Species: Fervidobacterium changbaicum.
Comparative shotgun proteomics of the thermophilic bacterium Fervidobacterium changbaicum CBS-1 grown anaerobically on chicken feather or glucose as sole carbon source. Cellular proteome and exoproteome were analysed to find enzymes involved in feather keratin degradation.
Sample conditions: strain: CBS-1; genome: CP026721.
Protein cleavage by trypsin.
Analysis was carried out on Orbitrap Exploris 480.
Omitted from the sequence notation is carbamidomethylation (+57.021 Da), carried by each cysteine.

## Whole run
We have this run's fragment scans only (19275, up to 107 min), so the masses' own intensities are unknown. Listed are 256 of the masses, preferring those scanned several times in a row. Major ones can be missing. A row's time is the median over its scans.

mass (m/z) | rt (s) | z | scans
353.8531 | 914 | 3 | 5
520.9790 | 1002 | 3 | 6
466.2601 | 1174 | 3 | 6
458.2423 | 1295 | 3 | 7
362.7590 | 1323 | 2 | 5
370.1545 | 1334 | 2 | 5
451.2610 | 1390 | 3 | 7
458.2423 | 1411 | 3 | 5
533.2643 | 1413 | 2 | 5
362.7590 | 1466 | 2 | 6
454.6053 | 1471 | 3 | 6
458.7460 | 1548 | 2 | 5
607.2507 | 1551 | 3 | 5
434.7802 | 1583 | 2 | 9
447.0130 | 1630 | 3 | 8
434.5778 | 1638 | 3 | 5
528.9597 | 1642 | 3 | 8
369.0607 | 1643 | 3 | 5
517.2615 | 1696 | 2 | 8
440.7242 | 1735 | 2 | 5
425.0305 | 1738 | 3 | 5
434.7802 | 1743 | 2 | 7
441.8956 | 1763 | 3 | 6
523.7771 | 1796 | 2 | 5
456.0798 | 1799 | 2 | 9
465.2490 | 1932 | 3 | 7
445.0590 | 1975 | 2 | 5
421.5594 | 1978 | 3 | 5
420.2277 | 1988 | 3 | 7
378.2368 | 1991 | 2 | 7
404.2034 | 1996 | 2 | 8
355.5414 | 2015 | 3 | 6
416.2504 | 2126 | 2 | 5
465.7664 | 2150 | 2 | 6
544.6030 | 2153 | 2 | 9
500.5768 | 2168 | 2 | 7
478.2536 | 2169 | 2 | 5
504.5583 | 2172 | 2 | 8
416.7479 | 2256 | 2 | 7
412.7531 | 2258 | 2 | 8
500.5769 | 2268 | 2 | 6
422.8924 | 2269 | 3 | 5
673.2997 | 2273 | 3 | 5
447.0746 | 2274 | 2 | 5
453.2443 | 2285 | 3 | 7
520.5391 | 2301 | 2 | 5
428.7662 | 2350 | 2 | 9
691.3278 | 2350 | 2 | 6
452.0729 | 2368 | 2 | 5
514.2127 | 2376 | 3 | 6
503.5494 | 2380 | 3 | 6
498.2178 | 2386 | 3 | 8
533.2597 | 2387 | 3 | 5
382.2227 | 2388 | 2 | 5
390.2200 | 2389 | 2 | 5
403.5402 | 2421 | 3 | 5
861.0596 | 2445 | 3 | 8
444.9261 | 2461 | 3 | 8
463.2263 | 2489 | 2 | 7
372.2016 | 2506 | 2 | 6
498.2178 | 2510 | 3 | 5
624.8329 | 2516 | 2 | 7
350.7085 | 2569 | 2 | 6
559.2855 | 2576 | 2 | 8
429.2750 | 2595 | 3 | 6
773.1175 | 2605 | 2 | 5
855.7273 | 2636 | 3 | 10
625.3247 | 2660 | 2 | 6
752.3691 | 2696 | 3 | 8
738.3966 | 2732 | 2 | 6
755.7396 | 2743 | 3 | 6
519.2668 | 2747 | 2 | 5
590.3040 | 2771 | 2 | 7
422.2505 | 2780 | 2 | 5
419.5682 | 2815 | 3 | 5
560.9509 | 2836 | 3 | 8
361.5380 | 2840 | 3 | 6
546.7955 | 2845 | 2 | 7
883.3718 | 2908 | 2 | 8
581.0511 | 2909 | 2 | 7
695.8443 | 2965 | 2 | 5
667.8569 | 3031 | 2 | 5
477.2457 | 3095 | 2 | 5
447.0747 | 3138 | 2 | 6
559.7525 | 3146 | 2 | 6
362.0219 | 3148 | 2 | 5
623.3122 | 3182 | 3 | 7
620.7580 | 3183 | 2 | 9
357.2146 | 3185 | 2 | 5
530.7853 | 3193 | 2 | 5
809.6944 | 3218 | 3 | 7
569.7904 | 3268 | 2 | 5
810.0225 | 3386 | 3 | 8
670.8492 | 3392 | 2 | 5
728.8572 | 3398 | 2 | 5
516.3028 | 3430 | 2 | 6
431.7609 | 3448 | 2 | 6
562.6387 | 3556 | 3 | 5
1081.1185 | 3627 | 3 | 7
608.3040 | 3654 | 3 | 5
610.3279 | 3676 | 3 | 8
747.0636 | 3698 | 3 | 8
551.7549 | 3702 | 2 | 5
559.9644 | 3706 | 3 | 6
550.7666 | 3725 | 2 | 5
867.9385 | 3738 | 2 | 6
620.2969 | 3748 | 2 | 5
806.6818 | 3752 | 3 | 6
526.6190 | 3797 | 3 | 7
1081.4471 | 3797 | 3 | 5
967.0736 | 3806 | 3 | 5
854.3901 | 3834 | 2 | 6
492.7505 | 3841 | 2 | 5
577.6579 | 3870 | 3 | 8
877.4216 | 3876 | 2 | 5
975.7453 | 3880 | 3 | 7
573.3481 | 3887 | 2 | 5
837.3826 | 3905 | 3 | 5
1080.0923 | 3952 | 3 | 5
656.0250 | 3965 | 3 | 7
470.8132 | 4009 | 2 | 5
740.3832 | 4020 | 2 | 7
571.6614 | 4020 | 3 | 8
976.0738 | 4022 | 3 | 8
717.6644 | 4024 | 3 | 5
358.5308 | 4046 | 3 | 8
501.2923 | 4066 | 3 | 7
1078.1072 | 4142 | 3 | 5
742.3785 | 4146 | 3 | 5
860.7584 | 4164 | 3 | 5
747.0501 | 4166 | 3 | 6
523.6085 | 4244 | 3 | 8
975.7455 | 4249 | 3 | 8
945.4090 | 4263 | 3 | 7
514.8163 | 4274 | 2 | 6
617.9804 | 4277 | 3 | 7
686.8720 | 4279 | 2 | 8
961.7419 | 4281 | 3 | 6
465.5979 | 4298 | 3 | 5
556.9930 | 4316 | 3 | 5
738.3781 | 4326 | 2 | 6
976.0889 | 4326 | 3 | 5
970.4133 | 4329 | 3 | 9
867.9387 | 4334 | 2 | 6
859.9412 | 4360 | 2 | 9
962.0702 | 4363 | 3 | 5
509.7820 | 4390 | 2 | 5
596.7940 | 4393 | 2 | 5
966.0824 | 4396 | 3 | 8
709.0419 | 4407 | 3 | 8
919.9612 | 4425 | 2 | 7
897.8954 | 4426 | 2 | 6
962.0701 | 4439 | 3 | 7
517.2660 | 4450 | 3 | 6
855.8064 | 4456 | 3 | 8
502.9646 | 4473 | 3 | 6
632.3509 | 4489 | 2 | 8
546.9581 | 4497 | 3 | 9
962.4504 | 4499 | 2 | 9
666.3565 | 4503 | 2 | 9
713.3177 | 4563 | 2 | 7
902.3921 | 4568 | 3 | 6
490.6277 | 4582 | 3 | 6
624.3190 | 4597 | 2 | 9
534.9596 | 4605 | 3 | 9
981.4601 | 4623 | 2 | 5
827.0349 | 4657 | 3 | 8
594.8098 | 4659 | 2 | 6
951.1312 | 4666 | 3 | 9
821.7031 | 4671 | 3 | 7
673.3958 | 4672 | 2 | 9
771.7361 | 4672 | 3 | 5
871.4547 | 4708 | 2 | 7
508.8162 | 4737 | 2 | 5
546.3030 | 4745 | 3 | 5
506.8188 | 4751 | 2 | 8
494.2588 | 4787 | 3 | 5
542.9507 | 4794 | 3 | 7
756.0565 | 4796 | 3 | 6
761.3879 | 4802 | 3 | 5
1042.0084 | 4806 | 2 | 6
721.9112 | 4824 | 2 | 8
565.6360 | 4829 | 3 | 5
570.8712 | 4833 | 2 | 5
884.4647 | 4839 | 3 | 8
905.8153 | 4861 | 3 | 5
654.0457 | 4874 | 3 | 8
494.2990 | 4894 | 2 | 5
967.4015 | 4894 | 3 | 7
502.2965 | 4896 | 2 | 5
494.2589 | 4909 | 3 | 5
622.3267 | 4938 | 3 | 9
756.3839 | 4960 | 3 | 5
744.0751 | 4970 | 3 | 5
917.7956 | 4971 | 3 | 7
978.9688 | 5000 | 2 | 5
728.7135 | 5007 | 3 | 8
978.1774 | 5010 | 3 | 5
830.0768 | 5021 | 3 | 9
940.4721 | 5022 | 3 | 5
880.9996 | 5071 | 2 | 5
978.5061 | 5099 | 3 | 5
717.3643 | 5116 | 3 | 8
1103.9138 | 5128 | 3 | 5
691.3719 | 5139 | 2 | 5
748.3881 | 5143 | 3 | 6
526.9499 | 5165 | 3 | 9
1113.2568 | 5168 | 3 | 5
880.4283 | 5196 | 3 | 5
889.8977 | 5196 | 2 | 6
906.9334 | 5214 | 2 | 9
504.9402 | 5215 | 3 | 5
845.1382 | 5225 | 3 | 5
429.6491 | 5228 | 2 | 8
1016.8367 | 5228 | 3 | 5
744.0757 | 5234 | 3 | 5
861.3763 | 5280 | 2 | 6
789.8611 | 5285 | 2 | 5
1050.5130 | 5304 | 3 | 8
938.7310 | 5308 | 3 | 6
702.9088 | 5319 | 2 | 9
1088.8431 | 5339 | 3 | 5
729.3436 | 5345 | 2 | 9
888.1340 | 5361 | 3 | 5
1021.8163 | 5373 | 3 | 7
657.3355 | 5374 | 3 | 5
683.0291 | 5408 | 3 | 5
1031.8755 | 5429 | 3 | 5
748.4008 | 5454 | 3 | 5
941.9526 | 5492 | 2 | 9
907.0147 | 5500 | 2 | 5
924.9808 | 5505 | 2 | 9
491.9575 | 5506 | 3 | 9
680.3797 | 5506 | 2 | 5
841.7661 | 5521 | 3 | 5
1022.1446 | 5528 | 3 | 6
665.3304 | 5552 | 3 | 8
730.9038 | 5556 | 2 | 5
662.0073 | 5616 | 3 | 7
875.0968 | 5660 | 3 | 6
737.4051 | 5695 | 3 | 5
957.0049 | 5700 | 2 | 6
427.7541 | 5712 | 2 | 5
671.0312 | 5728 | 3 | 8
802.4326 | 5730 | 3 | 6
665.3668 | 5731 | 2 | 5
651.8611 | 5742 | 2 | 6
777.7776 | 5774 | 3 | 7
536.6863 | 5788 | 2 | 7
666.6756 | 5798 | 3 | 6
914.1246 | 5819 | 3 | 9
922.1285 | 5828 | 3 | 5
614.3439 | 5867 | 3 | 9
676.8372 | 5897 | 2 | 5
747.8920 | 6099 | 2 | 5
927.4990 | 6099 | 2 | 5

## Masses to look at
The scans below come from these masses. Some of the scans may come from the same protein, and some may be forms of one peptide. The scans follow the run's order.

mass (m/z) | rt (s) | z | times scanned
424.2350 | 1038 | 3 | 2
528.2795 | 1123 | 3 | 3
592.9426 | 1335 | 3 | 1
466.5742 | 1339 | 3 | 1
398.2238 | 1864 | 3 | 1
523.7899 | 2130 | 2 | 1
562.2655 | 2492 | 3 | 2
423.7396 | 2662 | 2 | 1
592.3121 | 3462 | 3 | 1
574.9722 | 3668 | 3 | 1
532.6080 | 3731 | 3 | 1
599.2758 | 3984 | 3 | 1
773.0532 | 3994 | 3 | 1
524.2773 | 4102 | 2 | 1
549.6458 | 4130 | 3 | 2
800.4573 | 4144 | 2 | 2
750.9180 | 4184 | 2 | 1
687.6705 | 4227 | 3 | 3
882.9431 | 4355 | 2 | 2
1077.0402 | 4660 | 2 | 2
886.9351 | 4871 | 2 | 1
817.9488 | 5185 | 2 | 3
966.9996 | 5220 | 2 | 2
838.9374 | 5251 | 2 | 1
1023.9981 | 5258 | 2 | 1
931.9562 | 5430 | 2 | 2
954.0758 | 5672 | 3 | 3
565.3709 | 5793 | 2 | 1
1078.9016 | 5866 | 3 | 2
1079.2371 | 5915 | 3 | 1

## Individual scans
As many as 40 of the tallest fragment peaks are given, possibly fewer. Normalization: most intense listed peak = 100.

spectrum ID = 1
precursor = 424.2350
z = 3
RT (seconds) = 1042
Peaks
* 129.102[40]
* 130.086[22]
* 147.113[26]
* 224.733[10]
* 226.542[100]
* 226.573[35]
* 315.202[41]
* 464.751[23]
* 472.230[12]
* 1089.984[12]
Assignment: RWEKENIPAK 90%
From: Large ribosomal subunit protein uL2 (rplB, A0ABX5QRL5)
Assigned peaks: 315.202 -> y3, 129.102 -> y1-H2O, 147.113 -> y1, 464.751 -> y8^2, 130.086 -> y1-NH3, 472.230 -> b3

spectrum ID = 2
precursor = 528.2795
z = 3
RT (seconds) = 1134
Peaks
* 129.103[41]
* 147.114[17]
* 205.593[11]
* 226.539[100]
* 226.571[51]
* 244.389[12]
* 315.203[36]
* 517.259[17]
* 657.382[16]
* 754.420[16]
Assignment: GKGHHPQSPWGVPAK 90%
From: Large ribosomal subunit protein uL2 (rplB, A0ABX5QRL5)
Assigned peaks: 129.103 -> y1-H2O, 315.203 -> y3, 147.114 -> y1, 517.259 -> b5, 657.382 -> y6, 754.420 -> y7

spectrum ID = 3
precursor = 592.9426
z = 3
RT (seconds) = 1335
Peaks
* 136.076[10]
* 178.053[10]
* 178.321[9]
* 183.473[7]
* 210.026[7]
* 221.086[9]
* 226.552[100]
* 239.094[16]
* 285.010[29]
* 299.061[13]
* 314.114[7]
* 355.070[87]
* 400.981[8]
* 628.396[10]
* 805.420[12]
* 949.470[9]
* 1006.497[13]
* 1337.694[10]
Assignment: VM(ox)NHSWGGSGYSHTLK 60% or other 40%
Assigned peaks: 1006.497 -> y10, 805.420 -> y7, 136.076 -> immonium Y, 949.470 -> y9

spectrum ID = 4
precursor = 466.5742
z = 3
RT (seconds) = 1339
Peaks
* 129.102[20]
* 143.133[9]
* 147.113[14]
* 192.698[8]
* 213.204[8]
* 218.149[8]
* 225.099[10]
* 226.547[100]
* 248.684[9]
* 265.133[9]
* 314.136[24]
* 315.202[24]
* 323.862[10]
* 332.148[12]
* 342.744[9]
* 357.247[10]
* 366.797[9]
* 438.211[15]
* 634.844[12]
Compared with scan 2, this peptide measures about 185.12 Da lighter. Shared peaks include that scan's y1 and y3. Moved by the same mass: scan 2's b5 to 332.148 (b3 here).
Assignment: GHHPQSPWGVPAK 90%
From: Large ribosomal subunit protein uL2 (rplB, A0ABX5QRL5)
Assigned peaks: 315.202 -> y3, 314.136 -> b3-H2O, 129.102 -> y1-H2O, 147.113 -> y1, 332.148 -> b3, 218.149 -> y2

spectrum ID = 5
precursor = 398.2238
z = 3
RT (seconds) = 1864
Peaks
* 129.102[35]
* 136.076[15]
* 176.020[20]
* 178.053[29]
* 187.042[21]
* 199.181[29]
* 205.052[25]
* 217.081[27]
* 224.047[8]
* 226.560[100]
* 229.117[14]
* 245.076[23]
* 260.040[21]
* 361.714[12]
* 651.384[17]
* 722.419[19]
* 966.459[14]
Assignment: ILDEAGYKVGK 60% or other 40%
From: Peptide ABC transporter substrate-binding protein (CBS1_00730, A0ABX5QPV6), if the peptide is right
Assigned peaks: 129.102 -> y1-H2O, 199.181 -> a2, 722.419 -> y7, 651.384 -> y6, 136.076 -> immonium Y, 361.714 -> y7^2

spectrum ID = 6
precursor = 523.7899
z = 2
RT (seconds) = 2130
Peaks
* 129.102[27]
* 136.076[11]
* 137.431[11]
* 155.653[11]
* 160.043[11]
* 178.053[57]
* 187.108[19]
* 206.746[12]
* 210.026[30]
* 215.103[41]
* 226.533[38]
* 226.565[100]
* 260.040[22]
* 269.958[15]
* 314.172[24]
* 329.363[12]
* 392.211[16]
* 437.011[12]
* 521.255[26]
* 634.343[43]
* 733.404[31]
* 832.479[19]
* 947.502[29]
Assignment: VDVVIESTGK 99%
Assigned peaks: 634.343 -> y6, 215.103 -> b2, 733.404 -> y7, 947.502 -> y9, 129.102 -> y1-H2O, 521.255 -> y5, 314.172 -> b3, 187.108 -> a2, 832.479 -> y8, 392.211 -> y4

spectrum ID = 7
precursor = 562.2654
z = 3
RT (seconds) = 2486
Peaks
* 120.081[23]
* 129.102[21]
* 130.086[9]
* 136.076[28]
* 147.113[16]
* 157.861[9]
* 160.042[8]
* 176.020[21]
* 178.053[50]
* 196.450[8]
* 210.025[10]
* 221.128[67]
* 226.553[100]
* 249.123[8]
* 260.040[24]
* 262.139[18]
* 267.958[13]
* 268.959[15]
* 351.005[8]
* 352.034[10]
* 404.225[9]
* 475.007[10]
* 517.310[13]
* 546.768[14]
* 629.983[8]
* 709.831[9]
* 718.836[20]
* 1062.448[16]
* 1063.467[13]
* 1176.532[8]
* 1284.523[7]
Assignment: TFGTADGRPEYDLDK 90%
From: Peptide ABC transporter substrate-binding protein (CBS1_00730, A0ABX5QPV6)
Assigned peaks: 221.128 -> a2, 136.076 -> immonium Y, 120.081 -> immonium F, 129.102 -> y1-H2O, 718.836 -> y13^2, 262.139 -> y2, 147.113 -> y1, 546.768 -> y9^2, 709.831 -> y13-H2O^2, 130.086 -> y1-NH3, 249.123 -> b2

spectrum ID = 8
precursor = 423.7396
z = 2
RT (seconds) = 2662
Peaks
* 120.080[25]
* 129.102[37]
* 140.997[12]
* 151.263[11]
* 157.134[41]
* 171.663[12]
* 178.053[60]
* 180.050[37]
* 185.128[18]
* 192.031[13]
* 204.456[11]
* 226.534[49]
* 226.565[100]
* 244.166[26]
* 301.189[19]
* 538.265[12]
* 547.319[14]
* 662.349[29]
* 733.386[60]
Assignment: IADVFGPK 99%
Assigned peaks: 733.386 -> y7, 157.134 -> a2, 129.102 -> y1-H2O, 662.349 -> y6, 244.166 -> y2, 120.080 -> immonium F, 301.189 -> y3, 185.128 -> b2, 547.319 -> y5

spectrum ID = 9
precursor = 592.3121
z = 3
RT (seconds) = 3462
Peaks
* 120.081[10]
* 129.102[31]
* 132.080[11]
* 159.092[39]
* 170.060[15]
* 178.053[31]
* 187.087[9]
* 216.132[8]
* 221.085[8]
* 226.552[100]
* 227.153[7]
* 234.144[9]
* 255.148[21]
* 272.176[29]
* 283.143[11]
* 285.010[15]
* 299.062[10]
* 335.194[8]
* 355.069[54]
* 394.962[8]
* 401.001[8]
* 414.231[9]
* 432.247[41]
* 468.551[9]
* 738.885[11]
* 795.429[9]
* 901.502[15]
Assignment: WLETTDKGGIEIPTSK 90%
From: Peptide ABC transporter substrate-binding protein (CBS1_00730, A0ABX5QPV6)
Assigned peaks: 432.247 -> y4, 159.092 -> immonium W, 129.102 -> y1-H2O, 272.176 -> a2, 901.502 -> y9, 234.144 -> y2, 414.231 -> y4-H2O, 216.132 -> y2-H2O, 335.194 -> y3

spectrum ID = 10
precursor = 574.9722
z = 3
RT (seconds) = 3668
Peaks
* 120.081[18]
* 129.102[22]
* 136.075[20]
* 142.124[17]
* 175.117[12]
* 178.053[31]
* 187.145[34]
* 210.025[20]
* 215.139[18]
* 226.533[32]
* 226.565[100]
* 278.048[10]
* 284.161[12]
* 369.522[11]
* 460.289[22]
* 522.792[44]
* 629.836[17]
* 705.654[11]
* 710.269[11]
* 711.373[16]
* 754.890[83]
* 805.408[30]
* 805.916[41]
Assignment: LTSYVDVRVDDLATR 99%
Assigned peaks: 754.890 -> y13^2, 522.792 -> y9^2, 805.916 -> y14^2+i, 187.145 -> a2, 805.408 -> y14^2, 460.289 -> y4, 136.075 -> immonium Y, 215.139 -> b2, 629.836 -> y11^2, 711.373 -> y12^2, 284.161 -> b3-H2O, 175.117 -> y1

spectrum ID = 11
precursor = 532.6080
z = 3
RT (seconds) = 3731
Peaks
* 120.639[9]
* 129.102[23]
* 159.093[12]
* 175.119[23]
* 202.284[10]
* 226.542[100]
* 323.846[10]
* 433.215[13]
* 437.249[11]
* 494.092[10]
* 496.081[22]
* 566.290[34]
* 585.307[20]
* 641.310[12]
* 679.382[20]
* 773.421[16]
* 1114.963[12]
Assignment: TKQEIDAMIEYVR 90%
Assigned peaks: 566.290 -> y4, 175.119 -> y1, 679.382 -> y5, 437.249 -> y3

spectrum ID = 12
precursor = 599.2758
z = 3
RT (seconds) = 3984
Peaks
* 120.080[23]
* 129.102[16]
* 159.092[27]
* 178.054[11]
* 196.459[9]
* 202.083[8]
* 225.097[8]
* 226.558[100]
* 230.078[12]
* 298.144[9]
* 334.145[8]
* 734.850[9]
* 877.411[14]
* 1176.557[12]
Assignment: NDGSVFGEIDIDSHYK 60% or other 40%
Assigned peaks: 120.080 -> immonium F, 129.102 -> y1-H2O, 877.411 -> y7, 230.078 -> b2, 1176.557 -> y10, 202.083 -> a2

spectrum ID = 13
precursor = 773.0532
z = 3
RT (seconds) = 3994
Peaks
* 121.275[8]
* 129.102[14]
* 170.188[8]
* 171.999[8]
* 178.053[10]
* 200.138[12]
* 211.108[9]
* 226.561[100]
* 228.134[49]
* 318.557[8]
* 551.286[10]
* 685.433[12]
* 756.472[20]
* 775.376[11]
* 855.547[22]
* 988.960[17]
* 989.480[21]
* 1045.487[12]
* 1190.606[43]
Assignment: INIGDWANDKPSEQVVSGPYK 60% or other 40%
From: Peptide ABC transporter substrate-binding protein (CBS1_00730, A0ABX5QPV6), if the peptide is right
Assigned peaks: 228.134 -> b2, 1190.606 -> y11, 989.480 -> y9-NH3, 988.960 -> y18^2, 129.102 -> y1-H2O, 200.138 -> a2, 551.286 -> y5, 211.108 -> b2-NH3

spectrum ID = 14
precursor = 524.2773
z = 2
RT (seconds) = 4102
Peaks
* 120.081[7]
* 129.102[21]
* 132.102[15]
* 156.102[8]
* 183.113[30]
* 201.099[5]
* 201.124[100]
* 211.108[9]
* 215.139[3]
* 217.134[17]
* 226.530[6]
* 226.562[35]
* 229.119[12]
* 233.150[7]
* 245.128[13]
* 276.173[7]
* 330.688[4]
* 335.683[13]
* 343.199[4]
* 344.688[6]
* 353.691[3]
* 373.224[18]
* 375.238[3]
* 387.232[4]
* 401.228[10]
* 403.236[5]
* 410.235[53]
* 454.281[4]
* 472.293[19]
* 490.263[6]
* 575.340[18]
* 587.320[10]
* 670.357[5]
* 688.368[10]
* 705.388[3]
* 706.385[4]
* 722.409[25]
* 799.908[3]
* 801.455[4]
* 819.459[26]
Assignment: ISPYPISDR 50% or other 50%
Assigned peaks: 201.124 -> b2, 183.113 -> b2-H2O, 587.320 -> y5, 490.263 -> y4

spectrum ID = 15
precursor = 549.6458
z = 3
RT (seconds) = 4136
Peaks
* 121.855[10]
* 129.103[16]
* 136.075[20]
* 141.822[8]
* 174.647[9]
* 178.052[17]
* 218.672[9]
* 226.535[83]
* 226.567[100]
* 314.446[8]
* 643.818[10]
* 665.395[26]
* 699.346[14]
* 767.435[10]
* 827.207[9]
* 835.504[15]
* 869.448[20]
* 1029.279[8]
Assignment: IAERNDLGIYILTR 90%
Assigned peaks: 665.395 -> y5, 869.448 -> b8, 136.075 -> immonium Y, 835.504 -> y7, 699.346 -> b6, 767.435 -> y13^2

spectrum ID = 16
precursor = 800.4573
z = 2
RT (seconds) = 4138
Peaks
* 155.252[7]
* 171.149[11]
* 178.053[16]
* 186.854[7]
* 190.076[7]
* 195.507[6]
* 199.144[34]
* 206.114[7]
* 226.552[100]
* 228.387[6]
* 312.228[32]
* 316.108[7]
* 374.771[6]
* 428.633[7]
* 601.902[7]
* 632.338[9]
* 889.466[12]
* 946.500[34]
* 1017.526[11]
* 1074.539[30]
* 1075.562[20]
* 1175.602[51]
Assignment: VVLITGAGGSIGSEIAR 99%
Assigned peaks: 1175.602 -> y13, 199.144 -> b2, 946.500 -> y10, 312.228 -> b3, 1074.539 -> y12, 889.466 -> y9, 171.149 -> a2, 1017.526 -> y11, 632.338 -> y6

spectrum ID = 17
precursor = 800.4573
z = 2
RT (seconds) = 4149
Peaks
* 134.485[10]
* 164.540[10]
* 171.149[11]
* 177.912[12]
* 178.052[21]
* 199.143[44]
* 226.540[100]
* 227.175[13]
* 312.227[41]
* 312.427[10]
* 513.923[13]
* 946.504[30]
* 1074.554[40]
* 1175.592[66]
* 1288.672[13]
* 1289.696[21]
The same precursor as scan 16 and at about the same time. The peaks in common include scan 16's b2, b3, y10, y12 and y13.
Assignment: VVLITGAGGSIGSEIAR 90%
Assigned peaks: 1175.592 -> y13, 199.143 -> b2, 312.227 -> b3, 1074.554 -> y12, 946.504 -> y10, 1288.672 -> y14, 227.175 -> internal LI, 171.149 -> a2

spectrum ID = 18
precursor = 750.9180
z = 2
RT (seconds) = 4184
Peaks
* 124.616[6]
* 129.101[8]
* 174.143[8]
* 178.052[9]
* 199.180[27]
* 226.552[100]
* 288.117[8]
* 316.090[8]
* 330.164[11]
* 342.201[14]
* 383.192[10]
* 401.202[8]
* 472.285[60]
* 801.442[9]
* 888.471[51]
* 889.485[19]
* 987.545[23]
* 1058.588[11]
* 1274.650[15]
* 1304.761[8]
Assignment: LLDTAVSTLDPTVR 99%
From: Peptide ABC transporter substrate-binding protein (CBS1_00730, A0ABX5QPV6)
Assigned peaks: 472.285 -> y4, 888.471 -> y8, 199.180 -> a2, 987.545 -> y9, 1274.650 -> y12, 342.201 -> b3, 1058.588 -> y10, 330.164 -> internal LDT, 801.442 -> b8, 288.117 -> internal DTA, 401.202 -> internal LDTA

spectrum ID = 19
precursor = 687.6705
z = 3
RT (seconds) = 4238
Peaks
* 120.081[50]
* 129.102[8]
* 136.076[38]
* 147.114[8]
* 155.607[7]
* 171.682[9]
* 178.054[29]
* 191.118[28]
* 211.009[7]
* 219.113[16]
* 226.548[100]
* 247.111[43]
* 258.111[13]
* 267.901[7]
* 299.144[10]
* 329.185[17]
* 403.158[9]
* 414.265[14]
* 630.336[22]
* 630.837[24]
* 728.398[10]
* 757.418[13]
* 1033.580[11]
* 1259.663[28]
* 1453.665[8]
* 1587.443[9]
Assignment: FAEQYYPEYISHLSSVK 90%
Assigned peaks: 120.081 -> immonium F, 136.076 -> immonium Y, 1259.663 -> y11, 191.118 -> a2, 630.837 -> y11^2+i, 630.336 -> y11^2, 219.113 -> b2, 757.418 -> y7, 1033.580 -> y9, 129.102 -> y1-H2O, 147.114 -> y1

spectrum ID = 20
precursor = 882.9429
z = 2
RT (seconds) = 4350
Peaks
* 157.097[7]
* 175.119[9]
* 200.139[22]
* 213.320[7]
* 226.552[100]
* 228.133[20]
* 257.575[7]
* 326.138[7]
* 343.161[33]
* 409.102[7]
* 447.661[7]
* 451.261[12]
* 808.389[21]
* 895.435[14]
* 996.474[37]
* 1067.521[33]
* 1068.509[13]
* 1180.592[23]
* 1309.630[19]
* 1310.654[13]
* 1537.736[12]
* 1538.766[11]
Assignment: NIDIELATSGGQDIYR 99%
Assigned peaks: 996.474 -> y9, 1067.521 -> y10, 343.161 -> b3, 1180.592 -> y11, 200.139 -> a2, 808.389 -> y7, 228.133 -> b2, 1309.630 -> y12, 895.435 -> y8, 1537.736 -> y14, 451.261 -> y3, 175.119 -> y1, 326.138 -> b3-NH3

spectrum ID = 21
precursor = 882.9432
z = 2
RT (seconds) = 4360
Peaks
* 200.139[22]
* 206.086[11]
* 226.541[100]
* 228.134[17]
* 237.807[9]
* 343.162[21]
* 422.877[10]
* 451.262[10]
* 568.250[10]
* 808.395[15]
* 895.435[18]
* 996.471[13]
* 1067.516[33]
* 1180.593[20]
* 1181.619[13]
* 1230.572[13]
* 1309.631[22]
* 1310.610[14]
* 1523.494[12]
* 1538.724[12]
The same precursor as scan 20 and at about the same time. The peaks in common include that scan's b3, y3, y7, y8, y9, y10, y11 and y12.
Assignment: NIDIELATSGGQDIYR 99%
Assigned peaks: 1067.516 -> y10, 200.139 -> a2, 1309.631 -> y12, 343.162 -> b3, 1180.593 -> y11, 895.435 -> y8, 228.134 -> b2, 808.395 -> y7, 996.471 -> y9, 568.250 -> b5-NH3, 451.262 -> y3

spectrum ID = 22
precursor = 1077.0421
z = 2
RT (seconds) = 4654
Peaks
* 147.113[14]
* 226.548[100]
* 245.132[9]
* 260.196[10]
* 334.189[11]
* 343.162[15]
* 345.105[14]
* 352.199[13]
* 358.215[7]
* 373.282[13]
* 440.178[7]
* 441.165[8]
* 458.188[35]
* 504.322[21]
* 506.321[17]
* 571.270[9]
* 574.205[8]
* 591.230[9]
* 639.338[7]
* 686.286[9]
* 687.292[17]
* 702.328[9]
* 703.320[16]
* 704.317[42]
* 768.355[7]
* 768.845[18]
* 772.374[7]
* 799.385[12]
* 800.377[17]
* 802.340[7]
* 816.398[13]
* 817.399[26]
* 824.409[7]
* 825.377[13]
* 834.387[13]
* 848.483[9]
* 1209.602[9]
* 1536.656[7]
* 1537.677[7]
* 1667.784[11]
Assignment: no confident match

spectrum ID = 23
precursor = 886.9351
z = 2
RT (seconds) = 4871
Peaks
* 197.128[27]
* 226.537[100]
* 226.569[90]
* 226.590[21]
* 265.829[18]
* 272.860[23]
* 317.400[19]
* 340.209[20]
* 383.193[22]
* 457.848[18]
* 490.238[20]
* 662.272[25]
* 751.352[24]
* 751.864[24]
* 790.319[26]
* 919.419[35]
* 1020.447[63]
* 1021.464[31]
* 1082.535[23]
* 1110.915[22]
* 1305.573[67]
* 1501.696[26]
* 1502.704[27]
Assignment: LSAPVGEVTWAGDWER 90%
From: Peptide ABC transporter substrate-binding protein (CBS1_00730, A0ABX5QPV6)
Assigned peaks: 1305.573 -> y11, 1020.447 -> y8, 1502.704 -> y13+i, 1501.696 -> y13, 751.352 -> y13^2, 383.193 -> internal PVGE, 490.238 -> y3

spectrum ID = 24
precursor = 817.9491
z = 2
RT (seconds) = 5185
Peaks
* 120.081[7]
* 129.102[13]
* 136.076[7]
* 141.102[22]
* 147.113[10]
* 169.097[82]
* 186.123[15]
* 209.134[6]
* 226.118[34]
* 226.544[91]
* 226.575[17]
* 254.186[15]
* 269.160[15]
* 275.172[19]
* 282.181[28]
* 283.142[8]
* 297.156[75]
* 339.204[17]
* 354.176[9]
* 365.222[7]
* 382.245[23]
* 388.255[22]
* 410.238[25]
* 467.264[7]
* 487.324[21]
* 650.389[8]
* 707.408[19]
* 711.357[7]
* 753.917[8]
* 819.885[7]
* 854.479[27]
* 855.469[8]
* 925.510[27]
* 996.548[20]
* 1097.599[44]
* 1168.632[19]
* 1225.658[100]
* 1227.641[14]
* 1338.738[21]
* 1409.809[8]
Assignment: GAPAIGATAAFGYVLGAK 99%
From: Methylthioribose-1-phosphate isomerase (mtnA, A0ABX5QT76)
Assigned peaks: 1225.658 -> y13, 169.097 -> internal AP, 297.156 -> b4, 1097.599 -> y11, 226.118 -> b3, 282.181 -> internal PAI, 925.510 -> y9, 854.479 -> y8, 410.238 -> b5, 382.245 -> a5, 388.255 -> y4, 141.102 -> internal AP-CO, 1338.738 -> y14, 487.324 -> y5, 996.548 -> y10, 275.172 -> y3, 1168.632 -> y12, 707.408 -> y7, 339.204 -> internal PAIG, 269.160 -> a4, 129.102 -> y1-H2O, 147.113 -> y1, 650.389 -> y6, 753.917 -> y16^2, 120.081 -> immonium F, 467.264 -> b6, 136.076 -> immonium Y

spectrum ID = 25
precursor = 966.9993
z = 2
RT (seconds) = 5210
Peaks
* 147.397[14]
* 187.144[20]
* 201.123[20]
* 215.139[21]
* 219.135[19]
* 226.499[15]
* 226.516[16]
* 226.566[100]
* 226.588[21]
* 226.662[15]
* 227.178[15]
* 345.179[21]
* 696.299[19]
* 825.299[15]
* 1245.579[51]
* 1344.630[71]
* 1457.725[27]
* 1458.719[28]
Assignment: not identified

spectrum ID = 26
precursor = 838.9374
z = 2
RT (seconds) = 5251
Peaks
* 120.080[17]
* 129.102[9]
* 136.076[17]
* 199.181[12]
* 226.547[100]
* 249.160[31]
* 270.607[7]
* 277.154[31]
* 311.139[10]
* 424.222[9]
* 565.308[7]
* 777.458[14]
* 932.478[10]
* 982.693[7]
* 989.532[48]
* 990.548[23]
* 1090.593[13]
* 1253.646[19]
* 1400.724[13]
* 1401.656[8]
Assignment: IYFYTPDIVVYQR 99%
From: Peptide ABC transporter substrate-binding protein (CBS1_00730, A0ABX5QPV6)
Assigned peaks: 989.532 -> y8, 249.160 -> a2, 277.154 -> b2, 1253.646 -> y10, 136.076 -> immonium Y, 120.080 -> immonium F, 777.458 -> y6, 1090.593 -> y9, 1400.724 -> y11, 311.139 -> internal YF, 424.222 -> b3, 565.308 -> y4

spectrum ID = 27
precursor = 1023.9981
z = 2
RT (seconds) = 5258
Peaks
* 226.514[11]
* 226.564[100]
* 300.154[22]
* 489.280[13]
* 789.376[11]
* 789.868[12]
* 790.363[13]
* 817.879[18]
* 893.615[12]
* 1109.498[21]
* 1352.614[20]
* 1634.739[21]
Assignment: ELGIGPGAGWDNYVESINR 90%
From: Peptide ABC transporter substrate-binding protein (CBS1_00730, A0ABX5QPV6)
Assigned peaks: 300.154 -> b3, 1634.739 -> y15, 1352.614 -> y11, 817.879 -> y15^2, 489.280 -> y4, 789.376 -> y14^2

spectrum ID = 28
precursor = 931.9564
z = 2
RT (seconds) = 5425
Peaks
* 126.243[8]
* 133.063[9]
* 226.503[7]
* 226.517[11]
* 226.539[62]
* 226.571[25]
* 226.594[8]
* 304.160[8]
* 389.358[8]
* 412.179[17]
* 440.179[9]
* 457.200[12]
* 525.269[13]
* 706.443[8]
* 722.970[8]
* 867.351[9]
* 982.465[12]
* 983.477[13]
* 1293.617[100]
Assignment: LDGNGIPVDFFNDVNAR 60% or other 40%
Assigned peaks: 1293.617 -> y11, 983.477 -> y8+i, 982.465 -> y8, 457.200 -> b5, 440.179 -> b5-NH3

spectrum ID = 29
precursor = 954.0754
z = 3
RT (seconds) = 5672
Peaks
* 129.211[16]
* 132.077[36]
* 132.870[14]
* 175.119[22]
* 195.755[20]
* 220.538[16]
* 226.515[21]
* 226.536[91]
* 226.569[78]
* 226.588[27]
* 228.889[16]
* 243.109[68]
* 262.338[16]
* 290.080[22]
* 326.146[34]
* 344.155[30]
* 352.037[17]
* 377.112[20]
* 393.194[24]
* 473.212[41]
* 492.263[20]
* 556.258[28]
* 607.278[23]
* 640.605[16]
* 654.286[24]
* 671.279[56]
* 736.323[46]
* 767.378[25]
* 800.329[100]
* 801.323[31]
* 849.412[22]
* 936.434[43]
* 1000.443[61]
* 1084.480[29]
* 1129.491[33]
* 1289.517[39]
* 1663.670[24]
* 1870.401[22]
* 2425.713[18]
Assignment: NQTFYIMDAIGTSECESIEDYM(ox)AR 95%
Assigned peaks: 800.329 -> y6, 243.109 -> b2, 1000.443 -> y8, 671.279 -> y5, 736.323 -> y6-CH4SO, 473.212 -> b4-H2O, 1289.517 -> y10, 326.146 -> b3-H2O, 1129.491 -> y9, 344.155 -> b3, 1084.480 -> b9, 556.258 -> y4, 767.378 -> b6, 654.286 -> b5, 1663.670 -> y14, 393.194 -> y3, 290.080 -> internal EC, 849.412 -> y7-CH4SO, 175.119 -> y1, 377.112 -> internal SEC

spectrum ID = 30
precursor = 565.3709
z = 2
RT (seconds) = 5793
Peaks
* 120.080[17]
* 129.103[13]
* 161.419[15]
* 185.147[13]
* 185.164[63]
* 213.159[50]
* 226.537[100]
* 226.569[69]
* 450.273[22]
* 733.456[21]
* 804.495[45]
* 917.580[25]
Assignment: VLIALAVFVGK 90%
Assigned peaks: 185.164 -> a2, 213.159 -> b2, 804.495 -> y8, 917.580 -> y9, 450.273 -> y4, 733.456 -> y7, 120.080 -> immonium F, 129.103 -> y1-H2O

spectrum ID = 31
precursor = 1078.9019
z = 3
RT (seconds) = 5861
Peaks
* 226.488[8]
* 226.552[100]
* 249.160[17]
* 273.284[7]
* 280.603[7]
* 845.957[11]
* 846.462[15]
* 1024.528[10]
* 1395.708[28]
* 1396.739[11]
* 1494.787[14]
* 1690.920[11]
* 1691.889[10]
Assignment: YLSDGIGVAVGLGLGGDPVVGTNVSEAFDTVKK 60% or other 40%
Assigned peaks: 1395.708 -> y13, 249.160 -> a2, 846.462 -> y16^2+i, 1494.787 -> y14, 845.957 -> y16^2, 1690.920 -> y16, 1024.528 -> y9

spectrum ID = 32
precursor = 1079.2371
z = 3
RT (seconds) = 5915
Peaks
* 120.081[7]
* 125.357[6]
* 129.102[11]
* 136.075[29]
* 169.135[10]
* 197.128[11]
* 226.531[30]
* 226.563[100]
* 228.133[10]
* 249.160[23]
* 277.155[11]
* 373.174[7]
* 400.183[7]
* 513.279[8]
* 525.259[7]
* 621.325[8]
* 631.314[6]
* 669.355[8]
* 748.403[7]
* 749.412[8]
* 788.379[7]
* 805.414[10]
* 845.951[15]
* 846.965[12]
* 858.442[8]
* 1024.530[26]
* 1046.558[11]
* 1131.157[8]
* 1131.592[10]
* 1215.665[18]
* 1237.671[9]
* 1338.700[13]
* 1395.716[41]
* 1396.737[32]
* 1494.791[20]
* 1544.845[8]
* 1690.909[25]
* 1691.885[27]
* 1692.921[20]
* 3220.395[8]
Assignment: YLSDGIGVAVGLGLGGDPVVGTNVSEAFDTVKK isolated at M+1 60% or other 40%
Assigned peaks: 1395.716 -> y13, 136.075 -> immonium Y, 1024.530 -> y9, 1690.909 -> y16, 249.160 -> a2, 1494.791 -> y14, 1215.665 -> y25^2, 845.951 -> y16^2, 1338.700 -> y12, 277.155 -> b2, 129.102 -> y1-H2O, 805.414 -> b8, 228.133 -> internal GIG, 858.442 -> b9-H2O, 373.174 -> internal LSDG, 120.081 -> immonium F, 631.314 -> b6-H2O

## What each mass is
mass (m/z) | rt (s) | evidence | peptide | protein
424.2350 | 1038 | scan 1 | RWEKENIPAK | rplB
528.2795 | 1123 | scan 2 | GKGHHPQSPWGVPAK | rplB
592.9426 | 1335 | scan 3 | VM(ox)NHSWGGSGYSHTLK (uncertain) | -
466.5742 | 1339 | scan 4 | GHHPQSPWGVPAK | rplB
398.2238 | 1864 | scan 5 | ILDEAGYKVGK (uncertain) | Peptide ABC transporter substrate-binding protein (A0ABX5QPV6), if the peptide is right
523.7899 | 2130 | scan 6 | VDVVIESTGK | -
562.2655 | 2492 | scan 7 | TFGTADGRPEYDLDK | Peptide ABC transporter substrate-binding protein (A0ABX5QPV6)
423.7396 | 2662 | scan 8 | IADVFGPK | -
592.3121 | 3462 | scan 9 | WLETTDKGGIEIPTSK | Peptide ABC transporter substrate-binding protein (A0ABX5QPV6)
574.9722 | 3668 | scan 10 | LTSYVDVRVDDLATR | -
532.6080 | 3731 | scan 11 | TKQEIDAMIEYVR | -
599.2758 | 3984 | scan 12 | NDGSVFGEIDIDSHYK (uncertain) | -
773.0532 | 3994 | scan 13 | INIGDWANDKPSEQVVSGPYK (uncertain) | Peptide ABC transporter substrate-binding protein (A0ABX5QPV6), if the peptide is right
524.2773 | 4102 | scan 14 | ISPYPISDR (uncertain) | -
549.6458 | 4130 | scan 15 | IAERNDLGIYILTR | -
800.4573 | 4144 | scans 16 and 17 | VVLITGAGGSIGSEIAR | -
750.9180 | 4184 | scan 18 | LLDTAVSTLDPTVR | Peptide ABC transporter substrate-binding protein (A0ABX5QPV6)
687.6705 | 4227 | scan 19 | FAEQYYPEYISHLSSVK | -
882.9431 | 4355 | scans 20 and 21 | NIDIELATSGGQDIYR | -
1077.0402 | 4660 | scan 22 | unknown | -
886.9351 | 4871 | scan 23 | LSAPVGEVTWAGDWER | Peptide ABC transporter substrate-binding protein (A0ABX5QPV6)
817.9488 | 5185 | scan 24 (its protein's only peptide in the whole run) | GAPAIGATAAFGYVLGAK | mtnA (rests on one peptide)
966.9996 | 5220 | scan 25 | unknown | -
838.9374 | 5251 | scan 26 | IYFYTPDIVVYQR | Peptide ABC transporter substrate-binding protein (A0ABX5QPV6)
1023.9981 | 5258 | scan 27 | ELGIGPGAGWDNYVESINR | Peptide ABC transporter substrate-binding protein (A0ABX5QPV6)
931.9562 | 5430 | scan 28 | LDGNGIPVDFFNDVNAR (uncertain) | -
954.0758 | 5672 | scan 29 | NQTFYIMDAIGTSECESIEDYM(ox)AR | -
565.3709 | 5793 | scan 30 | VLIALAVFVGK | -
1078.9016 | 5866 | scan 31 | YLSDGIGVAVGLGLGGDPVVGTNVSEAFDTVKK (uncertain) | -
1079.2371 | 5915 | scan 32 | YLSDGIGVAVGLGLGGDPVVGTNVSEAFDTVKK isolated at M+1 (uncertain) | -

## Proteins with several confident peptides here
- Scans 1, 2 and 4: 3 peptides of Large ribosomal subunit protein uL2 (rplB, A0ABX5QRL5). These scans cover residues 69-78 and 240-254 of its 275 residues.
- Scans 7, 9, 18, 23, 26 and 27: 6 peptides of Peptide ABC transporter substrate-binding protein (CBS1_00730, A0ABX5QPV6). These scans cover residues 117-135, 199-211, 351-365, 468-483, 492-505 and 579-594 of its 604 residues. Scans 5 and 13 may belong here too.